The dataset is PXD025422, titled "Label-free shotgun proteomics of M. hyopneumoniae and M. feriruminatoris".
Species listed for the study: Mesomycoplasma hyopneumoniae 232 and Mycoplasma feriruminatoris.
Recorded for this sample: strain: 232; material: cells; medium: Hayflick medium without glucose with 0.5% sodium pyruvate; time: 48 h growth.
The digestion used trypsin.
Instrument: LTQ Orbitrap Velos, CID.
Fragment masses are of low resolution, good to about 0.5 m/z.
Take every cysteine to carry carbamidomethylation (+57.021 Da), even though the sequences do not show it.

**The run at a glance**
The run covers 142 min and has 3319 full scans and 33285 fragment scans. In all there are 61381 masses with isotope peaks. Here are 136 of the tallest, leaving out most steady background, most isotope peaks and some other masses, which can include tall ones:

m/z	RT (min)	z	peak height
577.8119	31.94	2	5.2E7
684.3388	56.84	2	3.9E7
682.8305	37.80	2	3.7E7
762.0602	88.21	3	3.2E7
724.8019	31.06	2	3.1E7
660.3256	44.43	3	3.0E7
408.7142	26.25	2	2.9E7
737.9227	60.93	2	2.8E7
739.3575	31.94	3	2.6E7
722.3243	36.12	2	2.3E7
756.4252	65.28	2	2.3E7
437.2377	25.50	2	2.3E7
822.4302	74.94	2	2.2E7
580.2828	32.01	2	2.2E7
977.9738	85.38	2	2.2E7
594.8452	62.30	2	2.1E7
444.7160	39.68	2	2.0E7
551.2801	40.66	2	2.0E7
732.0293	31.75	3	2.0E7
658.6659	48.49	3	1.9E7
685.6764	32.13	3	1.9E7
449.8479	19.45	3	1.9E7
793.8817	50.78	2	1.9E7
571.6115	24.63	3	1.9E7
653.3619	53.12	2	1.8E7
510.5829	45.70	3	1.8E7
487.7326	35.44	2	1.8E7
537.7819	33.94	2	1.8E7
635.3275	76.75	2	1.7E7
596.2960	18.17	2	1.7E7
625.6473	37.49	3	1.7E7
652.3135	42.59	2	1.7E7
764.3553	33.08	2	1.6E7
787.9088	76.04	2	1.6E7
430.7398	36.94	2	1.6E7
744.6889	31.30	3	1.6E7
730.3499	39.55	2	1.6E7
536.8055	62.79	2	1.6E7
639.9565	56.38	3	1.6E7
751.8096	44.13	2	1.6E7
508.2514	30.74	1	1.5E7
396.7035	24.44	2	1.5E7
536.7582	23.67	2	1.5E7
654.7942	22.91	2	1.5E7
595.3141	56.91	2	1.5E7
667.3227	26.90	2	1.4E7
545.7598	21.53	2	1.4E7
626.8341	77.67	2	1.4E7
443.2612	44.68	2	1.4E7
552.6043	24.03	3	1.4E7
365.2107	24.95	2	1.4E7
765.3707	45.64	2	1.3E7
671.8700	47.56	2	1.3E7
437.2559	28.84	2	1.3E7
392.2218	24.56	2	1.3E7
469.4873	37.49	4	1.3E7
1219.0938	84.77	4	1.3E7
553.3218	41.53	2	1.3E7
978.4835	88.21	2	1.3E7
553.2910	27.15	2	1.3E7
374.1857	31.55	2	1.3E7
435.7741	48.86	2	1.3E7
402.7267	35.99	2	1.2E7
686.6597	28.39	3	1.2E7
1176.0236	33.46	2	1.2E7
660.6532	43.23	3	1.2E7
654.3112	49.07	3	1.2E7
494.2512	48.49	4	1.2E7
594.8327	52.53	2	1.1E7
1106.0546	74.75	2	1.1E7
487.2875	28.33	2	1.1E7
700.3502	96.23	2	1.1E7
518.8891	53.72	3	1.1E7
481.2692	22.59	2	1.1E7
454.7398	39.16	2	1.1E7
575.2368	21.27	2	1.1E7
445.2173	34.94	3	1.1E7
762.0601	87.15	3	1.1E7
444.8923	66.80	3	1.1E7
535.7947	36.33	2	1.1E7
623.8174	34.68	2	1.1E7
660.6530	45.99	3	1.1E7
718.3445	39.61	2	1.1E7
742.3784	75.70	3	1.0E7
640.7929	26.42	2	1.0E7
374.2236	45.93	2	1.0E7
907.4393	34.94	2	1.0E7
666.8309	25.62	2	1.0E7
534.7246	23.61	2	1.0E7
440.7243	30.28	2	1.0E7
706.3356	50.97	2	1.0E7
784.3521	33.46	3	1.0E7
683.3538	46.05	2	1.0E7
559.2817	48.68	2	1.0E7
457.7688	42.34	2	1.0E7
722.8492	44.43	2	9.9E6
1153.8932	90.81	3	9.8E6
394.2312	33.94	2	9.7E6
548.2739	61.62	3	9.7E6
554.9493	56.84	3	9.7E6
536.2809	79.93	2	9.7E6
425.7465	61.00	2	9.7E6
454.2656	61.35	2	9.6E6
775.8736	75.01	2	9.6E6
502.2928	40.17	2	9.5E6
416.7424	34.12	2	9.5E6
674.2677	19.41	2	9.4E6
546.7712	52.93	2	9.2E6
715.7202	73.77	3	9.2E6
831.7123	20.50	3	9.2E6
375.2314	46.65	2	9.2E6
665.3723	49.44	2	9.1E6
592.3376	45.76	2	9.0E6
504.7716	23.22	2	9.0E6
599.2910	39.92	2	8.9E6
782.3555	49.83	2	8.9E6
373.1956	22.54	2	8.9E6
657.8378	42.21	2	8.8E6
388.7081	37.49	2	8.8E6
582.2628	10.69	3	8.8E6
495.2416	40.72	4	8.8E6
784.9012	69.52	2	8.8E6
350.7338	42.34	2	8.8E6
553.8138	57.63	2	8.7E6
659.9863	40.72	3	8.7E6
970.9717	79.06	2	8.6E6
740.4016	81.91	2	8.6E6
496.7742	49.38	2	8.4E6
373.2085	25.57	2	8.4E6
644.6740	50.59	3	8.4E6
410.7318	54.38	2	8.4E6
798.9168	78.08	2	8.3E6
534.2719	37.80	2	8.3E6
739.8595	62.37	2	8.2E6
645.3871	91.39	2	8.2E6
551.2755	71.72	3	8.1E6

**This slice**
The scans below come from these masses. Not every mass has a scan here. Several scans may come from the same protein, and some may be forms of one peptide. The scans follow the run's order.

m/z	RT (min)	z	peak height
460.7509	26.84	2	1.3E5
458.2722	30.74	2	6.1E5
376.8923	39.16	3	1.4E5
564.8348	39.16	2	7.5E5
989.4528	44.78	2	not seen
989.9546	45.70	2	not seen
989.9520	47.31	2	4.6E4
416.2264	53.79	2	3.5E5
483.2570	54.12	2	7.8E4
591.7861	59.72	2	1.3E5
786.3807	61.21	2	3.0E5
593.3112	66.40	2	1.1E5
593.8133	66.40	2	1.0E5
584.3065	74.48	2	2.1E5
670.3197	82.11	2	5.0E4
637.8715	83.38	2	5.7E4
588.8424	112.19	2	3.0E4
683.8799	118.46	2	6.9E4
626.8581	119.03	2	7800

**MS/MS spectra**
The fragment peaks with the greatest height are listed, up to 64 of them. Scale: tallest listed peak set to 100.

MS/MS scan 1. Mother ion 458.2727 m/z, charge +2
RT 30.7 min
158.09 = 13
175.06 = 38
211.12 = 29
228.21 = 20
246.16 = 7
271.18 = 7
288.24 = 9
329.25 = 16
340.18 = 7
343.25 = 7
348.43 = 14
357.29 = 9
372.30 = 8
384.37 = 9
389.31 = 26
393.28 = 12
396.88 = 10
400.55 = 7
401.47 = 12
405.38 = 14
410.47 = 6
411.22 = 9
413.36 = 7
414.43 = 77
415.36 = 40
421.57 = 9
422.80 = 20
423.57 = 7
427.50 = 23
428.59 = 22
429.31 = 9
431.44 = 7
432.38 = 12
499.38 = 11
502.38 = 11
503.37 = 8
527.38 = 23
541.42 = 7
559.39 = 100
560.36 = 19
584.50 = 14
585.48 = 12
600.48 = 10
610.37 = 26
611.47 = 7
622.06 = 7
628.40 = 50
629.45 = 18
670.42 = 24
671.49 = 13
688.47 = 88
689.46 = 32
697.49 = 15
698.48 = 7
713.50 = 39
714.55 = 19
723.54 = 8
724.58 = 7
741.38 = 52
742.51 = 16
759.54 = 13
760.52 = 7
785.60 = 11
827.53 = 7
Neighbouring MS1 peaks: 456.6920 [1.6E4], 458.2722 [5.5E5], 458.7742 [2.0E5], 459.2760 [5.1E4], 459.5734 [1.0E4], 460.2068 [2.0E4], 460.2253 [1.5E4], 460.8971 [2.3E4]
Putative peptide: AREGLTLR
Estimated confidence: 99%
Close rivals: nothing close
Protein: Large ribosomal subunit protein bL33 (rpmG, Q5ZZM8, Mesomycoplasma hyopneumoniae)
Peak labels: 175.06 (y1) | 211.12 (b2-NH3) | 228.21 (b2) | 288.24 (y2) | 329.25 (a3) | 340.18 (b3-NH3) | 357.29 (b3) | 372.30 (y3-NH3) | 389.31 (y3) | 422.80 (y7^2) | 499.38 (a5) | 502.38 (y4) | 527.38 (b5) | 541.42 (y5-H2O) | 559.39 (y5) | 560.36 (y5 13C) | 610.37 (b6-H2O) | 628.40 (b6) | 629.45 (b6 13C) | 670.42 (y6-H2O) | 671.49 (y6-H2O 13C) | 688.47 (y6) | 689.46 (y6 13C) | 723.54 (b7-H2O) | 741.38 (b7) | 742.51 (b7 13C) | 827.53 (y7-NH3)

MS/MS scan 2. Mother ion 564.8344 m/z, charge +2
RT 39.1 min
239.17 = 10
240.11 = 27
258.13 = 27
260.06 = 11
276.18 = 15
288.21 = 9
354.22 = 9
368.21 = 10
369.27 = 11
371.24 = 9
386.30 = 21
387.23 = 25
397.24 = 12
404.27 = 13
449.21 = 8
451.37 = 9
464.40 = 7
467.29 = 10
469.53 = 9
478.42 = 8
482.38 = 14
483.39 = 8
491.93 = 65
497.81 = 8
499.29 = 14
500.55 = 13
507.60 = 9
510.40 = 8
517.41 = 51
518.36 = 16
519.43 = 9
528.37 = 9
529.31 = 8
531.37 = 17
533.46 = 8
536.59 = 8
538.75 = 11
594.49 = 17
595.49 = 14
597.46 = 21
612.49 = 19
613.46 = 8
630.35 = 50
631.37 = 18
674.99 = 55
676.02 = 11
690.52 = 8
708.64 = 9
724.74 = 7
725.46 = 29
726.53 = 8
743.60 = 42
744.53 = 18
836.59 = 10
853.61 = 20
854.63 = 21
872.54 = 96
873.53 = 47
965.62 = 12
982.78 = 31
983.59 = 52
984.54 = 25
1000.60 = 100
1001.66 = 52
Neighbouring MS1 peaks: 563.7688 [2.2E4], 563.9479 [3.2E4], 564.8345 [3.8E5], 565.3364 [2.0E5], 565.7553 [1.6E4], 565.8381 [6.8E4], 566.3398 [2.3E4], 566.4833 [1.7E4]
Putative peptide: KQELLLQEK
Estimated confidence: 99%
Close rivals: nothing close
Protein: Transcription termination/antitermination protein NusA (nusA, Q5ZZV4, Mesomycoplasma hyopneumoniae)
Peak labels: 239.17 (b2-H2O) | 276.18 (y2) | 368.21 (b3-H2O) | 369.27 (b3-NH3) | 386.30 (b3) | 404.27 (y3) | 482.38 (b4-NH3) | 491.93 (b8^2 or y8-H2O^2) | 499.29 (b4) | 517.41 (y4) | 518.36 (y4 13C) | 594.49 (b5-H2O) | 612.49 (b5) | 630.35 (y5) | 631.37 (y5 13C) | 725.46 (b6) | 743.60 (y6) | 744.53 (y6 13C) | 836.59 (b7-NH3) | 853.61 (b7) | 854.63 (y7-H2O) | 872.54 (y7) | 873.53 (y7 13C) | 965.62 (b8-NH3) | 982.78 (b8) | 983.59 (y8-NH3) | 984.54 (y8-NH3 13C) | 1000.60 (y8) | 1001.66 (y8 13C)

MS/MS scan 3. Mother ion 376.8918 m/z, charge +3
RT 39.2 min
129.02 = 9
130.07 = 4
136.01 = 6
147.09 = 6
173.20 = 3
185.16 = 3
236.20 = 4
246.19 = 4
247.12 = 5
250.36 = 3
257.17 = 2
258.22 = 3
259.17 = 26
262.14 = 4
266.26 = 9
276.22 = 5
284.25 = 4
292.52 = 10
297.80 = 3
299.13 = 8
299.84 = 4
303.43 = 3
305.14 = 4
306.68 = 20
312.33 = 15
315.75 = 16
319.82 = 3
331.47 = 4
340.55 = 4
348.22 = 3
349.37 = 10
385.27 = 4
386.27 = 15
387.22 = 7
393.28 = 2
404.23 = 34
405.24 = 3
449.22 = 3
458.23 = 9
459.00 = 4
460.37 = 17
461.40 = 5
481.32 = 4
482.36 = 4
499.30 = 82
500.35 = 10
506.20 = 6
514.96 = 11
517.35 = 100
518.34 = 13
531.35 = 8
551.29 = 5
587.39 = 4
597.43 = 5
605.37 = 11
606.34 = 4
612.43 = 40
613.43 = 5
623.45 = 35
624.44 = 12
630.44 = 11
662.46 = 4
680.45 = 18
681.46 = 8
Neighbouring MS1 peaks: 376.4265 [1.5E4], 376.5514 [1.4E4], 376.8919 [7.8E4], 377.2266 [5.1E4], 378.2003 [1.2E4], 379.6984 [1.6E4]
The same neutral mass as scan 2, in a different charge state and at about the same time. Shared peaks include scan 2's b3, b4, b5, y2, y3, y4 and y5.
Putative peptide: KQELLLQEK
Estimated confidence: 99%
Close rivals: nothing close
Protein: Transcription termination/antitermination protein NusA (nusA, Q5ZZV4, Mesomycoplasma hyopneumoniae)
Peak labels: 147.09 (y1) | 257.17 (b2) | 258.22 (y2-H2O) | 259.17 (y4^2 or y2-NH3) | 276.22 (y2) | 306.68 (b5^2 or y5-H2O^2) | 315.75 (y5^2) | 386.27 (b3) | 404.23 (y3) | 405.24 (y3 13C) | 481.32 (b4-H2O) | 499.30 (b4) | 500.35 (b4 13C) | 517.35 (y4) | 518.34 (y4 13C) | 612.43 (b5) | 630.44 (y5)

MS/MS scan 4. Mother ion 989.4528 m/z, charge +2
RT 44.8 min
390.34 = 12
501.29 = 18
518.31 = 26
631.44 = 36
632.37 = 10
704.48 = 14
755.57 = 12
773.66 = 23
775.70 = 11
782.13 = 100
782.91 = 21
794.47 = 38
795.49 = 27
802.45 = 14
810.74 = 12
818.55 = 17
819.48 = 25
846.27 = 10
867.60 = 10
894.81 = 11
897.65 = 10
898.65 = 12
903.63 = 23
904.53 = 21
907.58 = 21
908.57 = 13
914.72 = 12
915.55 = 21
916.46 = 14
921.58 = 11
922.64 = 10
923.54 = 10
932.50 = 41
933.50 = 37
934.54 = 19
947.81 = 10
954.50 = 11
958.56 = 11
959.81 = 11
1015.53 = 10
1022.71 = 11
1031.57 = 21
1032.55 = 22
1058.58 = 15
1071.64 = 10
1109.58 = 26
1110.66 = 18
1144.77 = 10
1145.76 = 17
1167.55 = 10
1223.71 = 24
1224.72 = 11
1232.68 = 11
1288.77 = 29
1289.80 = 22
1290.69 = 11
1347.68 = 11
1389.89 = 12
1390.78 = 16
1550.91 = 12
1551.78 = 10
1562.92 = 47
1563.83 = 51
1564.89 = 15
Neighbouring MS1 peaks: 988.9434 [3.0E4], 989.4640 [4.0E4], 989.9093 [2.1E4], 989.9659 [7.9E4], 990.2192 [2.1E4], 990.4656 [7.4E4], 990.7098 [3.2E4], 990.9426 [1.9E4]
Putative peptide: ASQEPNQNSDLYIQNEK
Estimated confidence: 90%
Close rivals: nothing close
Protein: Transcription termination/antitermination protein NusA (nusA, Q5ZZV4, Mesomycoplasma hyopneumoniae)
Peak labels: 390.34 (y3) | 501.29 (y4-NH3) | 518.31 (y4) | 631.44 (y5) | 632.37 (y5 13C) | 782.13 (y13^2) | 794.47 (y6) | 907.58 (y7) | 908.57 (y7 13C) | 1022.71 (y8) | 1071.64 (b10) | 1109.58 (y9) | 1110.66 (y9 13C) | 1167.55 (b11-NH3) | 1223.71 (y10) | 1224.72 (y10 13C) | 1347.68 (b12) | 1562.92 (y13) | 1563.83 (y13 13C)

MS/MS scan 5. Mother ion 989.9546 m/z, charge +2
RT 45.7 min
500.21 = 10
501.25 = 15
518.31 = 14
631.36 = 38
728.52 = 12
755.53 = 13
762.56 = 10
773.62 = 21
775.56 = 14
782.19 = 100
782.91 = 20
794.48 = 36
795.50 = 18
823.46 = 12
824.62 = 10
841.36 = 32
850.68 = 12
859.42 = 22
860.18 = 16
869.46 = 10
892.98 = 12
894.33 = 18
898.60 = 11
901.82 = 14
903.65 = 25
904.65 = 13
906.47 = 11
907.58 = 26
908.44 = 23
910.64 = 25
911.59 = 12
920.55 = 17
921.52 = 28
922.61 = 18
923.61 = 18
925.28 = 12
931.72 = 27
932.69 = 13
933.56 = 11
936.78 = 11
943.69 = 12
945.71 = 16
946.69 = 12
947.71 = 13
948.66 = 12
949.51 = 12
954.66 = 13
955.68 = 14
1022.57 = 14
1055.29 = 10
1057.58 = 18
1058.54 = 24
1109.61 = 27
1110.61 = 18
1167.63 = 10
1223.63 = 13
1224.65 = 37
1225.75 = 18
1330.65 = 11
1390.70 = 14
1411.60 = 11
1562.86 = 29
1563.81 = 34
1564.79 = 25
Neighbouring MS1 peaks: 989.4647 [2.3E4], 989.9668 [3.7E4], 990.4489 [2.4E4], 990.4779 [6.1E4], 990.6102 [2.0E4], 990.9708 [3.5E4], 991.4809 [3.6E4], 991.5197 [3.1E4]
Compared with scan 4, this peptide measures about 1.00 Da heavier. Recurring here: scan 4's y4, y5, y6, y7, y8, y9 and y13^2.
Putative peptide: ASQEPNQN(+0.98)SDLYIQNEK
Estimated confidence: 65%
Close rivals: ASQEPN(+0.98)QNSDLYIQNEK, probability 10%; anything else, probability 25%
Protein: Transcription termination/antitermination protein NusA (nusA, Q5ZZV4, Mesomycoplasma hyopneumoniae), if the peptide is right
Peak labels under the best match: 501.25 (y4-NH3) | 518.31 (y4) | 631.36 (y5) | 755.53 (b7) | 782.19 (y13^2) | 794.48 (y6) | 795.50 (y6 13C) | 907.58 (y7) | 954.66 (y16^2) | 1022.57 (y8) | 1109.61 (y9) | 1110.61 (y9 13C) | 1167.63 (b11-H2O) | 1224.65 (y10) | 1225.75 (y10 13C) | 1330.65 (b12-H2O) | 1563.81 (y13) | 1564.79 (y13 13C)

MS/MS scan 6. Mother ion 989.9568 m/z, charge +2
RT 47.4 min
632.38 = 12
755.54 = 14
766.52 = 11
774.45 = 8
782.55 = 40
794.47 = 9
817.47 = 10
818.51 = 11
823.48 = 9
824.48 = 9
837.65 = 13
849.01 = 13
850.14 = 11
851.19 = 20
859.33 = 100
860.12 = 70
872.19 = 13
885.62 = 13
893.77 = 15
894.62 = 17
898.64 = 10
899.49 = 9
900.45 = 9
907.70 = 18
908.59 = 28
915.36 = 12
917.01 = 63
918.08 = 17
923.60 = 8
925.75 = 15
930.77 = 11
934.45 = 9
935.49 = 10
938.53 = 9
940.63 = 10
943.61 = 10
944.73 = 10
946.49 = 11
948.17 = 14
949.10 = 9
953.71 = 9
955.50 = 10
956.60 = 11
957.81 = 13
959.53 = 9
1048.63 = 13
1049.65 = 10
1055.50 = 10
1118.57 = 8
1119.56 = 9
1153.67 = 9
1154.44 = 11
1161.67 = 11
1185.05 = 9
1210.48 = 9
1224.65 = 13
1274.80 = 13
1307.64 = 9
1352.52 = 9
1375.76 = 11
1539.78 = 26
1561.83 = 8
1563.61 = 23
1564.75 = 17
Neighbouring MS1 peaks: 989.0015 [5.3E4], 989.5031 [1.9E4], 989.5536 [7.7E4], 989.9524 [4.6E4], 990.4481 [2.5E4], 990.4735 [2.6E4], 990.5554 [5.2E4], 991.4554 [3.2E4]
Putative peptide: ASQEPNQNSDLYIQN(+0.98)EK
Estimated confidence: 20%
Close rivals: ASQEPNQN(+0.98)SDLYIQNEK, probability 10%; ASQEPNQNSDLYIQ(+0.98)NEK, probability 10%; anything else, probability 60%
Protein: Transcription termination/antitermination protein NusA (nusA, Q5ZZV4, Mesomycoplasma hyopneumoniae), if the peptide is right
Peak labels under the best match: 632.38 (y5) | 755.54 (b7) | 782.55 (y13^2) | 908.59 (y7) | 938.53 (b9-H2O) | 956.60 (b9) | 1224.65 (y10) | 1352.52 (y11) | 1563.61 (y13) | 1564.75 (y13 13C)

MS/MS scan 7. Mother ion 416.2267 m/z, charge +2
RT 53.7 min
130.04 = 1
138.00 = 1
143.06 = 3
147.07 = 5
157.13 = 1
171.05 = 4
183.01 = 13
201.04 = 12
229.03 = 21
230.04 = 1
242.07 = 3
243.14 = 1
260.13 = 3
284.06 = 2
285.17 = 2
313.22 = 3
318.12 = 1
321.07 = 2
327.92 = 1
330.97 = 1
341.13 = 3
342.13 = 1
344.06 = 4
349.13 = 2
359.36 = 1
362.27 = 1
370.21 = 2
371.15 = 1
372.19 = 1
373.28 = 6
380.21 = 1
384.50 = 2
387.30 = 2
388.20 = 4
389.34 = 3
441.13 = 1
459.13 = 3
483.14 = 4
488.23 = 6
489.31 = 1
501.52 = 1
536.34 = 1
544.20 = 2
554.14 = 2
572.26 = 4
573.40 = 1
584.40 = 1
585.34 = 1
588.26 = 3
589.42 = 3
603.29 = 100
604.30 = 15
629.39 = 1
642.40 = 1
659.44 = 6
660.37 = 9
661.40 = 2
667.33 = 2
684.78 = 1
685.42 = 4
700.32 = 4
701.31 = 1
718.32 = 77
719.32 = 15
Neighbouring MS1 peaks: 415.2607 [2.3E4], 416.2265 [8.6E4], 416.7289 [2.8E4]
Putative peptide: LDDDLLK
Estimated confidence: 99%
Close rivals: nothing close
Protein: Transcription termination/antitermination protein NusA (nusA, Q5ZZV4, Mesomycoplasma hyopneumoniae)
Peak labels: 147.07 (y1) | 201.04 (a2) | 229.03 (b2) | 242.07 (y2-H2O) | 260.13 (y2) | 344.06 (b3) | 373.28 (y3) | 459.13 (b4) | 488.23 (y4) | 489.31 (y4 13C) | 554.14 (b5-H2O) | 572.26 (b5) | 573.40 (b5 13C) | 603.29 (y5) | 604.30 (y5 13C) | 685.42 (b6) | 700.32 (y6-H2O) | 718.32 (y6) | 719.32 (y6 13C)

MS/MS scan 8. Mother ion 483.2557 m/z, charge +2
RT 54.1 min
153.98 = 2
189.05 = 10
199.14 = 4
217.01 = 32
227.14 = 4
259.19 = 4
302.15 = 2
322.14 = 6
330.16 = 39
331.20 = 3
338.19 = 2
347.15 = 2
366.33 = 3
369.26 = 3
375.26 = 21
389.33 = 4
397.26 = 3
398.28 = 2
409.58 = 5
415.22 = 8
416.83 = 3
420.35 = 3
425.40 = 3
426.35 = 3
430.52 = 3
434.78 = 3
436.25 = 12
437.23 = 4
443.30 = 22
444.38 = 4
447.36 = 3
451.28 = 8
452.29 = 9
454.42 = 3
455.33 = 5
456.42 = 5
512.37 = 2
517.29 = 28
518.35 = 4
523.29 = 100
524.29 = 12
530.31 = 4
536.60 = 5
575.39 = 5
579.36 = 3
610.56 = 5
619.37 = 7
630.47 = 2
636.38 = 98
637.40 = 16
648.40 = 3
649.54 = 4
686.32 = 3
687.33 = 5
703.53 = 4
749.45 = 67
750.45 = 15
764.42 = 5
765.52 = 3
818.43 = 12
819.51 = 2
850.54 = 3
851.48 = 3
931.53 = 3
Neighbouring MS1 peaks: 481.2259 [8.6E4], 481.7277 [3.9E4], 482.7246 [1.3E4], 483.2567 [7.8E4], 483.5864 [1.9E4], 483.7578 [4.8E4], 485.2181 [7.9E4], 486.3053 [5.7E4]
Putative peptide: SEIISNFR
Estimated confidence: 99%
Close rivals: nothing close
Protein: ABC transporter protein (mhp625, Q5ZZT2, Mesomycoplasma hyopneumoniae)
Peak labels: 189.05 (a2) | 199.14 (b2-H2O) | 217.01 (b2) | 302.15 (a3) | 322.14 (y2) | 330.16 (b3) | 375.26 (y6^2) | 415.22 (a4) | 436.25 (y3) | 437.23 (y3 13C) | 443.30 (b4) | 444.38 (b4 13C) | 512.37 (b5-H2O) | 523.29 (y4) | 524.29 (y4 13C) | 530.31 (b5) | 619.37 (y5-NH3) | 636.38 (y5) | 637.40 (y5 13C) | 749.45 (y6) | 750.45 (y6 13C)

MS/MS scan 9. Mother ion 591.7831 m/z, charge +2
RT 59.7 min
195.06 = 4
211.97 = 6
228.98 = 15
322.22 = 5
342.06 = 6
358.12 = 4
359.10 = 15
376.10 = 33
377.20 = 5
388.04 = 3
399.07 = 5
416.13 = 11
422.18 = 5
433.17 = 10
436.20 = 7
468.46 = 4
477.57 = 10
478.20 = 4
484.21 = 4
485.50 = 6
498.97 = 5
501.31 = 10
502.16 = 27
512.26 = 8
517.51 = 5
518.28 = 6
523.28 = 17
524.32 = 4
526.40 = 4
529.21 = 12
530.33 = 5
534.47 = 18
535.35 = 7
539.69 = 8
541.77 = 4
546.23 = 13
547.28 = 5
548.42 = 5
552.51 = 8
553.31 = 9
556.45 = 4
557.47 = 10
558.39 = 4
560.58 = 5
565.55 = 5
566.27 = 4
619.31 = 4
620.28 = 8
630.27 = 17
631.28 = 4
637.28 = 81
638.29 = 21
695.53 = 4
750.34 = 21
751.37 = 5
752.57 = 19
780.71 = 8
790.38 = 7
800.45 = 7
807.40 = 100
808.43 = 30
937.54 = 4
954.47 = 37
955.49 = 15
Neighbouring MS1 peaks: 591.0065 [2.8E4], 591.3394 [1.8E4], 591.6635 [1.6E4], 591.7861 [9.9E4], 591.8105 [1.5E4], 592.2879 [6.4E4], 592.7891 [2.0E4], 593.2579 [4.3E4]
Putative peptide: NNFGINSNFR
Estimated confidence: 90%
Close rivals: nothing close
Protein: ABC transporter protein (mhp625, Q5ZZT2, Mesomycoplasma hyopneumoniae)
Peak labels: 211.97 (b2-NH3) | 228.98 (b2) | 322.22 (y2) | 358.12 (b3-H2O) | 359.10 (b3-NH3) | 376.10 (b3) | 377.20 (b3 13C) | 416.13 (b4-NH3) | 433.17 (b4) | 436.20 (y3) | 518.28 (a5) | 523.28 (y4) | 524.32 (y4 13C) | 529.21 (b5-NH3) | 530.33 (b5-NH3 13C) | 546.23 (b5) | 547.28 (b5 13C) | 619.31 (y5-H2O) | 620.28 (y5-NH3) | 637.28 (y5) | 638.29 (y5 13C) | 750.34 (y6) | 751.37 (y6 13C) | 790.38 (y7-NH3) | 807.40 (y7) | 808.43 (y7 13C) | 954.47 (y8) | 955.49 (y8 13C)

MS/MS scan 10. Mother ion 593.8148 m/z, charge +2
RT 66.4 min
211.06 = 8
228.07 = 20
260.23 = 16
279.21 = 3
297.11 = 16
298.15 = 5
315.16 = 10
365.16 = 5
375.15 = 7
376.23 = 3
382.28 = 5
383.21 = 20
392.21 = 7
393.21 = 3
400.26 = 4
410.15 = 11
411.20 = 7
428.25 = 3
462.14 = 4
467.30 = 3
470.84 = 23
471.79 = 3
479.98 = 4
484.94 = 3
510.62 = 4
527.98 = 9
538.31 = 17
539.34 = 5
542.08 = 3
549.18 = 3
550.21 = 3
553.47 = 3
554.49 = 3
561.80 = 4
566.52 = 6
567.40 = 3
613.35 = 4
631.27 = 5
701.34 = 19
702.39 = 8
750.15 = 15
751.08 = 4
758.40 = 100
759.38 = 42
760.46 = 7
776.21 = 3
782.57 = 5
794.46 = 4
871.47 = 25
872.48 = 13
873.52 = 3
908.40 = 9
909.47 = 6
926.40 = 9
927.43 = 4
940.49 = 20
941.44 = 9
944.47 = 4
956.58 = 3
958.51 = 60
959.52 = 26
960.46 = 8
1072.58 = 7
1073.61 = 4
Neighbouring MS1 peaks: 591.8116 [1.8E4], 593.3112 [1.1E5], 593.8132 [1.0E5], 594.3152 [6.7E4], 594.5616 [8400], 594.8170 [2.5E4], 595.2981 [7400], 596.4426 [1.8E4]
Putative peptide: LNSLGYYDLK with an M+1 precursor
Estimated confidence: 99%
Close rivals: nothing close
Protein: ABC transporter protein (mhp625, Q5ZZT2, Mesomycoplasma hyopneumoniae)
Peak labels: 211.06 (b2-NH3) | 228.07 (b2) | 260.23 (y2) | 297.11 (b3-H2O) | 315.16 (b3) | 375.15 (y3) | 400.26 (a4) | 410.15 (b4-H2O) | 428.25 (b4) | 467.30 (b5-H2O) | 470.84 (y8-H2O^2) | 527.98 (y9-H2O^2) | 538.31 (y4) | 539.34 (y4 13C) | 631.27 (b6-NH3) | 701.34 (y5) | 702.39 (y5 13C) | 758.40 (y6) | 759.38 (y6 13C) | 794.46 (b7-NH3) | 871.47 (y7) | 872.48 (y7 13C) | 908.40 (b8-H2O) | 926.40 (b8) | 927.43 (b8 13C) | 940.49 (y8-H2O) | 958.51 (y8) | 959.52 (y8 13C) | 1072.58 (y9) | 1073.61 (y9 13C)

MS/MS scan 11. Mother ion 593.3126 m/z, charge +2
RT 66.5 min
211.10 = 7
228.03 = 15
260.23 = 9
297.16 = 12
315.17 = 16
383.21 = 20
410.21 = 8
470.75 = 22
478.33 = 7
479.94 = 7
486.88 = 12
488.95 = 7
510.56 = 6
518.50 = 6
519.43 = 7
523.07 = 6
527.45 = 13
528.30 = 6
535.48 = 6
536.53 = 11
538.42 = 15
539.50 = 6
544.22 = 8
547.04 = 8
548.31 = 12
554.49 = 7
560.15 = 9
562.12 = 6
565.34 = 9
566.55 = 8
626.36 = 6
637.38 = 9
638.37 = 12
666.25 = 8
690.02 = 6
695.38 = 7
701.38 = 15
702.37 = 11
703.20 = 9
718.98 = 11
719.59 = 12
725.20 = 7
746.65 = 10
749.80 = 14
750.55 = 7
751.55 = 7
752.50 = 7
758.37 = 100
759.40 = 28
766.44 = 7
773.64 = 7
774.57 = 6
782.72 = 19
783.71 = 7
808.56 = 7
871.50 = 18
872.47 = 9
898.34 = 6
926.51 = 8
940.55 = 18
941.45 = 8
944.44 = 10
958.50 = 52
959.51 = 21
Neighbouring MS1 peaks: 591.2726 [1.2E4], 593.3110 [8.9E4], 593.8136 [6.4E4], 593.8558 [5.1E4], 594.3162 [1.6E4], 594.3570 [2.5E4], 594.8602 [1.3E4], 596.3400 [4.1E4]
Putative peptide: LNSLGYYDLK
Estimated confidence: 99%
Close rivals: nothing close
Protein: ABC transporter protein (mhp625, Q5ZZT2, Mesomycoplasma hyopneumoniae)
Peak labels: 211.10 (b2-NH3) | 228.03 (b2) | 260.23 (y2) | 297.16 (b3-H2O) | 315.17 (b3) | 410.21 (b4-H2O) | 479.94 (y8^2) | 538.42 (y4) | 539.50 (y4 13C) | 701.38 (y5) | 758.37 (y6) | 759.40 (y6 13C) | 871.50 (y7) | 872.47 (y7 13C) | 926.51 (b8) | 958.50 (y8) | 959.51 (y8 13C)

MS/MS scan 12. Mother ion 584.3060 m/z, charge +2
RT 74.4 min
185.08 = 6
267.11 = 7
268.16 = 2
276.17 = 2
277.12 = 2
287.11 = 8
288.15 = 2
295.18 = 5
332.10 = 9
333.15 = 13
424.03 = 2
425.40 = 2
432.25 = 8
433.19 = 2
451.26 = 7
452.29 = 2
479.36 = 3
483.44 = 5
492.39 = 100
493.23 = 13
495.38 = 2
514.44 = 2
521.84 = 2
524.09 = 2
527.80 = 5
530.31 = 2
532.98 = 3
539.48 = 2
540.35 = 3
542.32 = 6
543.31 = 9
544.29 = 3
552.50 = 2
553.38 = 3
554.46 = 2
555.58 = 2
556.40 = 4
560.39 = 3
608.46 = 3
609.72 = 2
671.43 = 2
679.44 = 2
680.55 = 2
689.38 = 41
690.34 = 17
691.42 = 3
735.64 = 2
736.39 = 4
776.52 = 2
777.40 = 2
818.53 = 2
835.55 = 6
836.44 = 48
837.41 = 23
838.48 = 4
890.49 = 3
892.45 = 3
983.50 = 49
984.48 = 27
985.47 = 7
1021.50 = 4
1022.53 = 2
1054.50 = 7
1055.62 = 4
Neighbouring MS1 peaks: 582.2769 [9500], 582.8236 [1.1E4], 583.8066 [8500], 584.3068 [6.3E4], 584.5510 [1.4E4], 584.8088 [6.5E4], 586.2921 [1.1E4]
Putative peptide: LAFFEQVGEK
Estimated confidence: 99%
Close rivals: nothing close
Protein: ABC transporter protein (mhp625, Q5ZZT2, Mesomycoplasma hyopneumoniae)
Peak labels: 185.08 (b2) | 276.17 (y2) | 332.10 (b3) | 333.15 (y3) | 432.25 (y4) | 433.19 (y4 13C) | 451.26 (a4) | 479.36 (b4) | 492.39 (y8^2) | 527.80 (y9^2) | 542.32 (y5-H2O) | 543.31 (y5-NH3) | 544.29 (y5-NH3 13C) | 560.39 (y5) | 608.46 (b5) | 671.43 (y6-H2O) | 689.38 (y6) | 690.34 (y6 13C) | 736.39 (b6) | 835.55 (b7) | 836.44 (y7) | 837.41 (y7 13C) | 892.45 (b8) | 983.50 (y8) | 984.48 (y8 13C) | 1021.50 (b9) | 1022.53 (b9 13C) | 1054.50 (y9) | 1055.62 (y9 13C)

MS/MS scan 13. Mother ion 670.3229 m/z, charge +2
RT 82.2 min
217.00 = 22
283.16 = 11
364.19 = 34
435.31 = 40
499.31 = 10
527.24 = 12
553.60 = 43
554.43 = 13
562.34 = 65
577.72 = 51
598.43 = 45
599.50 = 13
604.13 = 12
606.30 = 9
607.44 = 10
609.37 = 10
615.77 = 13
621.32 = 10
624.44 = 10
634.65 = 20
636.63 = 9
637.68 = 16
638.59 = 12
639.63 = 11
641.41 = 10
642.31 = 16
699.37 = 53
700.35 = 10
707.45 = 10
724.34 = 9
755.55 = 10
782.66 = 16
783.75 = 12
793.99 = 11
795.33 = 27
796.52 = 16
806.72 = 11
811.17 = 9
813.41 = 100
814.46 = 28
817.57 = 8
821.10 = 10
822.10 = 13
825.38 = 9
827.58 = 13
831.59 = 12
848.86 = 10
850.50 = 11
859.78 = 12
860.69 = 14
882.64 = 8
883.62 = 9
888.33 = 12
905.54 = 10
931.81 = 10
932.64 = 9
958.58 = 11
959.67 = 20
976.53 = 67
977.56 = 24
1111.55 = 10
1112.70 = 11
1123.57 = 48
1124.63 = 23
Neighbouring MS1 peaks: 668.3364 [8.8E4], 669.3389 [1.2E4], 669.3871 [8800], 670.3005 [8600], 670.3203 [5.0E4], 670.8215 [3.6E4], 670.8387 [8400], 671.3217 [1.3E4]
Putative peptide: SEFYNTYFLR
Estimated confidence: 99%
Close rivals: nothing close
Protein: Uncharacterized protein (FEF30_02900, A0ABD4SXD7, Mesomycoplasma hyopneumoniae)
Peak labels: 217.00 (b2) | 364.19 (b3) | 435.31 (y3) | 499.31 (a4) | 527.24 (b4) | 562.34 (y8^2) | 598.43 (y4) | 599.50 (y4 13C) | 641.41 (b5) | 699.37 (y5) | 700.35 (y5 13C) | 724.34 (b6-H2O) | 813.41 (y6) | 814.46 (y6 13C) | 888.33 (b7-NH3) | 905.54 (b7) | 976.53 (y7) | 977.56 (y7 13C) | 1123.57 (y8) | 1124.63 (y8 13C)

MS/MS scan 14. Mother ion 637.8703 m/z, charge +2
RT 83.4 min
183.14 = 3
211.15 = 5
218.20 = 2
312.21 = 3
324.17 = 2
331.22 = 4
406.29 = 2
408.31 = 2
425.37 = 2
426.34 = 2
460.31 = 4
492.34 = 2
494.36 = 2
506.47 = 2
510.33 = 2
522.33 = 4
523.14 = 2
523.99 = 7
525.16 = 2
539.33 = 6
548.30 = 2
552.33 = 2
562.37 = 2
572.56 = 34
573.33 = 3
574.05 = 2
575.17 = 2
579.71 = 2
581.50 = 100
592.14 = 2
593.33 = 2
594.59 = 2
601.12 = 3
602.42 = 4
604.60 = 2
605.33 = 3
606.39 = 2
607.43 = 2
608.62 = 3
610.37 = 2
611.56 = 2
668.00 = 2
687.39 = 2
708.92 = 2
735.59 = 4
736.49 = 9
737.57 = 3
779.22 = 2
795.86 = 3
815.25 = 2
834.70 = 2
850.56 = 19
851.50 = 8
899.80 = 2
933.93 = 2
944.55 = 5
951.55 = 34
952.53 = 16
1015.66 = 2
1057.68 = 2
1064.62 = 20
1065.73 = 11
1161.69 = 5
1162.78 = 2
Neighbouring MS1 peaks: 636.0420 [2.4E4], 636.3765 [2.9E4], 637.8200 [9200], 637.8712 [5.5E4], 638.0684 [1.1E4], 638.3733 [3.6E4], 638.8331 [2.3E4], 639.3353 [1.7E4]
Putative peptide: LPLTNLYEIAK
Estimated confidence: 99%
Close rivals: nothing close
Protein: Rho termination factor-like N-terminal domain-containing protein (mhp359, Q600U5, Mesomycoplasma hyopneumoniae)
Peak labels: 183.14 (a2) | 211.15 (b2) | 218.20 (y2) | 312.21 (y5^2) | 324.17 (b3) | 331.22 (y3) | 460.31 (y4) | 522.33 (b5-NH3) | 523.14 (b5-NH3 13C) | 539.33 (b5) | 572.56 (y10-H2O^2) | 581.50 (y10^2) | 605.33 (y5-H2O) | 736.49 (y6) | 737.57 (y6 13C) | 850.56 (y7) | 851.50 (y7 13C) | 944.55 (b8) | 951.55 (y8) | 952.53 (y8 13C) | 1064.62 (y9) | 1065.73 (y9 13C) | 1161.69 (y10) | 1162.78 (y10 13C)

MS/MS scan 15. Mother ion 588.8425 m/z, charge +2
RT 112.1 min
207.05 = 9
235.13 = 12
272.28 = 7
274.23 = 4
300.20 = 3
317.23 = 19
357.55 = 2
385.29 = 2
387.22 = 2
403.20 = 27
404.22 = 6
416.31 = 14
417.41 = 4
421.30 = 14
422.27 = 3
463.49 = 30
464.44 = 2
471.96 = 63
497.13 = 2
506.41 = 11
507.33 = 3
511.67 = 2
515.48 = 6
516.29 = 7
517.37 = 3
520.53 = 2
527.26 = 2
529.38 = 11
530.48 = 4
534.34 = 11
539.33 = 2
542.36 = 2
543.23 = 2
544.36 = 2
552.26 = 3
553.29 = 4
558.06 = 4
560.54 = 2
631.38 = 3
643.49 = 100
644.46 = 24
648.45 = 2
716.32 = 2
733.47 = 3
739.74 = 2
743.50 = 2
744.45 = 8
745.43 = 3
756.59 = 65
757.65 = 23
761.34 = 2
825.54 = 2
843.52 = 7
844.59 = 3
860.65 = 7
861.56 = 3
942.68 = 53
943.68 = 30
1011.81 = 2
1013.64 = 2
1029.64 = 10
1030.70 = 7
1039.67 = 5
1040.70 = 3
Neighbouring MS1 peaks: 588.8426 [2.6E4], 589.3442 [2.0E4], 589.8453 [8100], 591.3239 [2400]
Putative peptide: FSWLNLVGLK
Estimated confidence: 99%
Close rivals: nothing close
Protein: ABC transporter protein (mhp625, Q5ZZT2, Mesomycoplasma hyopneumoniae)
Peak labels: 207.05 (a2) | 235.13 (b2) | 300.20 (y3-NH3) | 317.23 (y3) | 403.20 (b3-H2O) | 404.22 (b3-H2O 13C) | 416.31 (y4) | 417.41 (y4 13C) | 421.30 (b3) | 422.27 (b3 13C) | 471.96 (y8^2) | 506.41 (a4 or y9-H2O^2) | 516.29 (b4-H2O) | 517.37 (b4-H2O 13C) | 529.38 (y5) | 530.48 (y5 13C) | 534.34 (b4) | 631.38 (b5-NH3) | 643.49 (y6) | 644.46 (y6 13C) | 648.45 (b5) | 733.47 (a6) | 743.50 (b6-H2O) | 744.45 (b6-NH3) | 745.43 (b6-NH3 13C) | 756.59 (y7) | 757.65 (y7 13C) | 843.52 (b7-NH3) | 844.59 (b7-NH3 13C) | 860.65 (b7) | 861.56 (b7 13C) | 942.68 (y8) | 943.68 (y8 13C) | 1013.64 (b9-NH3) | 1029.64 (y9)

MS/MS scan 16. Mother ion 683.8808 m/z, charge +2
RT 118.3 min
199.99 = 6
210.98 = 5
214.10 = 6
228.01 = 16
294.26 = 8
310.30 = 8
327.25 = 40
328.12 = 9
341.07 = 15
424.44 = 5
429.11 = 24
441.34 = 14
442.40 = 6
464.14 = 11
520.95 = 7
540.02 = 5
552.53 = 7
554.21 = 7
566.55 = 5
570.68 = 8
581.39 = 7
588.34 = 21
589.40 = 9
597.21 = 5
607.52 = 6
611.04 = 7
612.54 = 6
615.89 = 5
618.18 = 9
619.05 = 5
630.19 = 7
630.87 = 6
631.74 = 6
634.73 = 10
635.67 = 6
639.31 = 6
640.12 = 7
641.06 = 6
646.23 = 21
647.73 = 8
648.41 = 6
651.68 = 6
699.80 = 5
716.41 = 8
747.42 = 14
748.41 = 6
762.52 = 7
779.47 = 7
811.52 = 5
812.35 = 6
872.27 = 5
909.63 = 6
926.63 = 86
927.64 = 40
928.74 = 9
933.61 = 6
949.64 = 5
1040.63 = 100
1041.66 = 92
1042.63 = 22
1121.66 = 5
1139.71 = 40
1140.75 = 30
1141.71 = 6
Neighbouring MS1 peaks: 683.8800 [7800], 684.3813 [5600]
Putative peptide: NLVNPLQFFFK
Estimated confidence: 99%
Close rivals: nothing close
Protein: ABC transporter protein (mhp625, Q5ZZT2, Mesomycoplasma hyopneumoniae)
Peak labels: 294.26 (y2) | 310.30 (b3-NH3) | 327.25 (b3) | 441.34 (y3 or b4) | 464.14 (y7^2) | 520.95 (y8^2) | 588.34 (y4) | 589.40 (y4 13C) | 716.41 (y5) | 762.52 (b7-NH3) | 779.47 (b7) | 811.52 (y6-H2O) | 926.63 (y7) | 927.64 (y7 13C) | 1040.63 (y8) | 1121.66 (y9-H2O) | 1139.71 (y9) | 1140.75 (y9 13C)

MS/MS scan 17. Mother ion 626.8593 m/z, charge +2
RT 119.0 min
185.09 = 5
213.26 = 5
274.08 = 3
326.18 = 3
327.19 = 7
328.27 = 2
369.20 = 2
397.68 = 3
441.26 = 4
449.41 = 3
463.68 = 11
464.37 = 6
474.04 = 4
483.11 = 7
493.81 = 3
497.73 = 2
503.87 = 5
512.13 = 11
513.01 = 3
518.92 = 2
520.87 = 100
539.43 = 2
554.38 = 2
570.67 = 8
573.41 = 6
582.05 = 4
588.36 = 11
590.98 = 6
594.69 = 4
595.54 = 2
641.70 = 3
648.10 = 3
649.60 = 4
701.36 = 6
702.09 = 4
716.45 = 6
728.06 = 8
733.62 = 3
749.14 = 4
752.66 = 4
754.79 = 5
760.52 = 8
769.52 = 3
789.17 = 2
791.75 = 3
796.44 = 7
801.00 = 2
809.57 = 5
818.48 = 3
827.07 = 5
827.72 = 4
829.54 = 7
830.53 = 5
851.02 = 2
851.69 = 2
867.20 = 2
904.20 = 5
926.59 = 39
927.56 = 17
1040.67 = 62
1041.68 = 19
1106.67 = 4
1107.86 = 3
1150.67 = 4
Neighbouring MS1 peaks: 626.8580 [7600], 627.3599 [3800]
Compared with scan 16, this peptide measures about 114.04 Da lighter. Shared peaks include that scan's y4, y5, y7, y7^2, y8 and y8^2. Shifted by that mass: scan 16's b3 to 213.26 (b2 here).
Putative peptide: LVNPLQFFFK
Estimated confidence: 99%
Close rivals: nothing close
Protein: ABC transporter protein (mhp625, Q5ZZT2, Mesomycoplasma hyopneumoniae)
Peak labels: 213.26 (b2) | 327.19 (b3) | 441.26 (y3) | 463.68 (y7^2) | 520.87 (y8^2) | 588.36 (y4) | 716.45 (y5) | 829.54 (y6) | 926.59 (y7) | 927.56 (y7 13C) | 1040.67 (y8) | 1041.68 (y8 13C) | 1106.67 (b9) | 1107.86 (b9 13C)

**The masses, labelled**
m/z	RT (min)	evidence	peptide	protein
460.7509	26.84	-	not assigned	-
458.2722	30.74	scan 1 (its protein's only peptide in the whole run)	AREGLTLR	rpmG (rests on one peptide)
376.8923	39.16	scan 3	KQELLLQEK	nusA
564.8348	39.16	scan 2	KQELLLQEK	nusA
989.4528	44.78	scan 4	ASQEPNQNSDLYIQNEK	nusA
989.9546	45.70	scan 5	ASQEPNQN(+0.98)SDLYIQNEK (uncertain)	nusA, if the peptide is right
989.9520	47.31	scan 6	ASQEPNQNSDLYIQN(+0.98)EK (only a guess)	nusA, if the peptide is right
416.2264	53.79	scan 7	LDDDLLK	nusA
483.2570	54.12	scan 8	SEIISNFR	mhp625
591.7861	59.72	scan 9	NNFGINSNFR	mhp625
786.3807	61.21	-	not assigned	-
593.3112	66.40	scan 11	LNSLGYYDLK	mhp625
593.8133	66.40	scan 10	LNSLGYYDLK with an M+1 precursor	mhp625
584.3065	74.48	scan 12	LAFFEQVGEK	mhp625
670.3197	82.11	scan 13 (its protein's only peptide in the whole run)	SEFYNTYFLR	Uncharacterized protein (A0ABD4SXD7) (rests on one peptide)
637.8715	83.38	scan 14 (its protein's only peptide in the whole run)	LPLTNLYEIAK	mhp359 (rests on one peptide)
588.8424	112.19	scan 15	FSWLNLVGLK	mhp625
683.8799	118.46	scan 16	NLVNPLQFFFK	mhp625
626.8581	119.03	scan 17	LVNPLQFFFK	mhp625

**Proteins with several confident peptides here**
- Scans 2, 3, 4 and 7: 3 peptides of Transcription termination/antitermination protein NusA (nusA, Q5ZZV4, Mesomycoplasma hyopneumoniae). These scans cover residues 550-558, 571-587 and 594-600 of its 614 residues. Scans 5 and 6 may belong here too.
- Scans 8, 9, 10, 11, 12, 15, 16 and 17: 7 peptides of ABC transporter protein (mhp625, Q5ZZT2, Mesomycoplasma hyopneumoniae). These scans cover residues 4-14, 398-407, 484-493, 501-510, 518-527 and 549-556 of its 570 residues.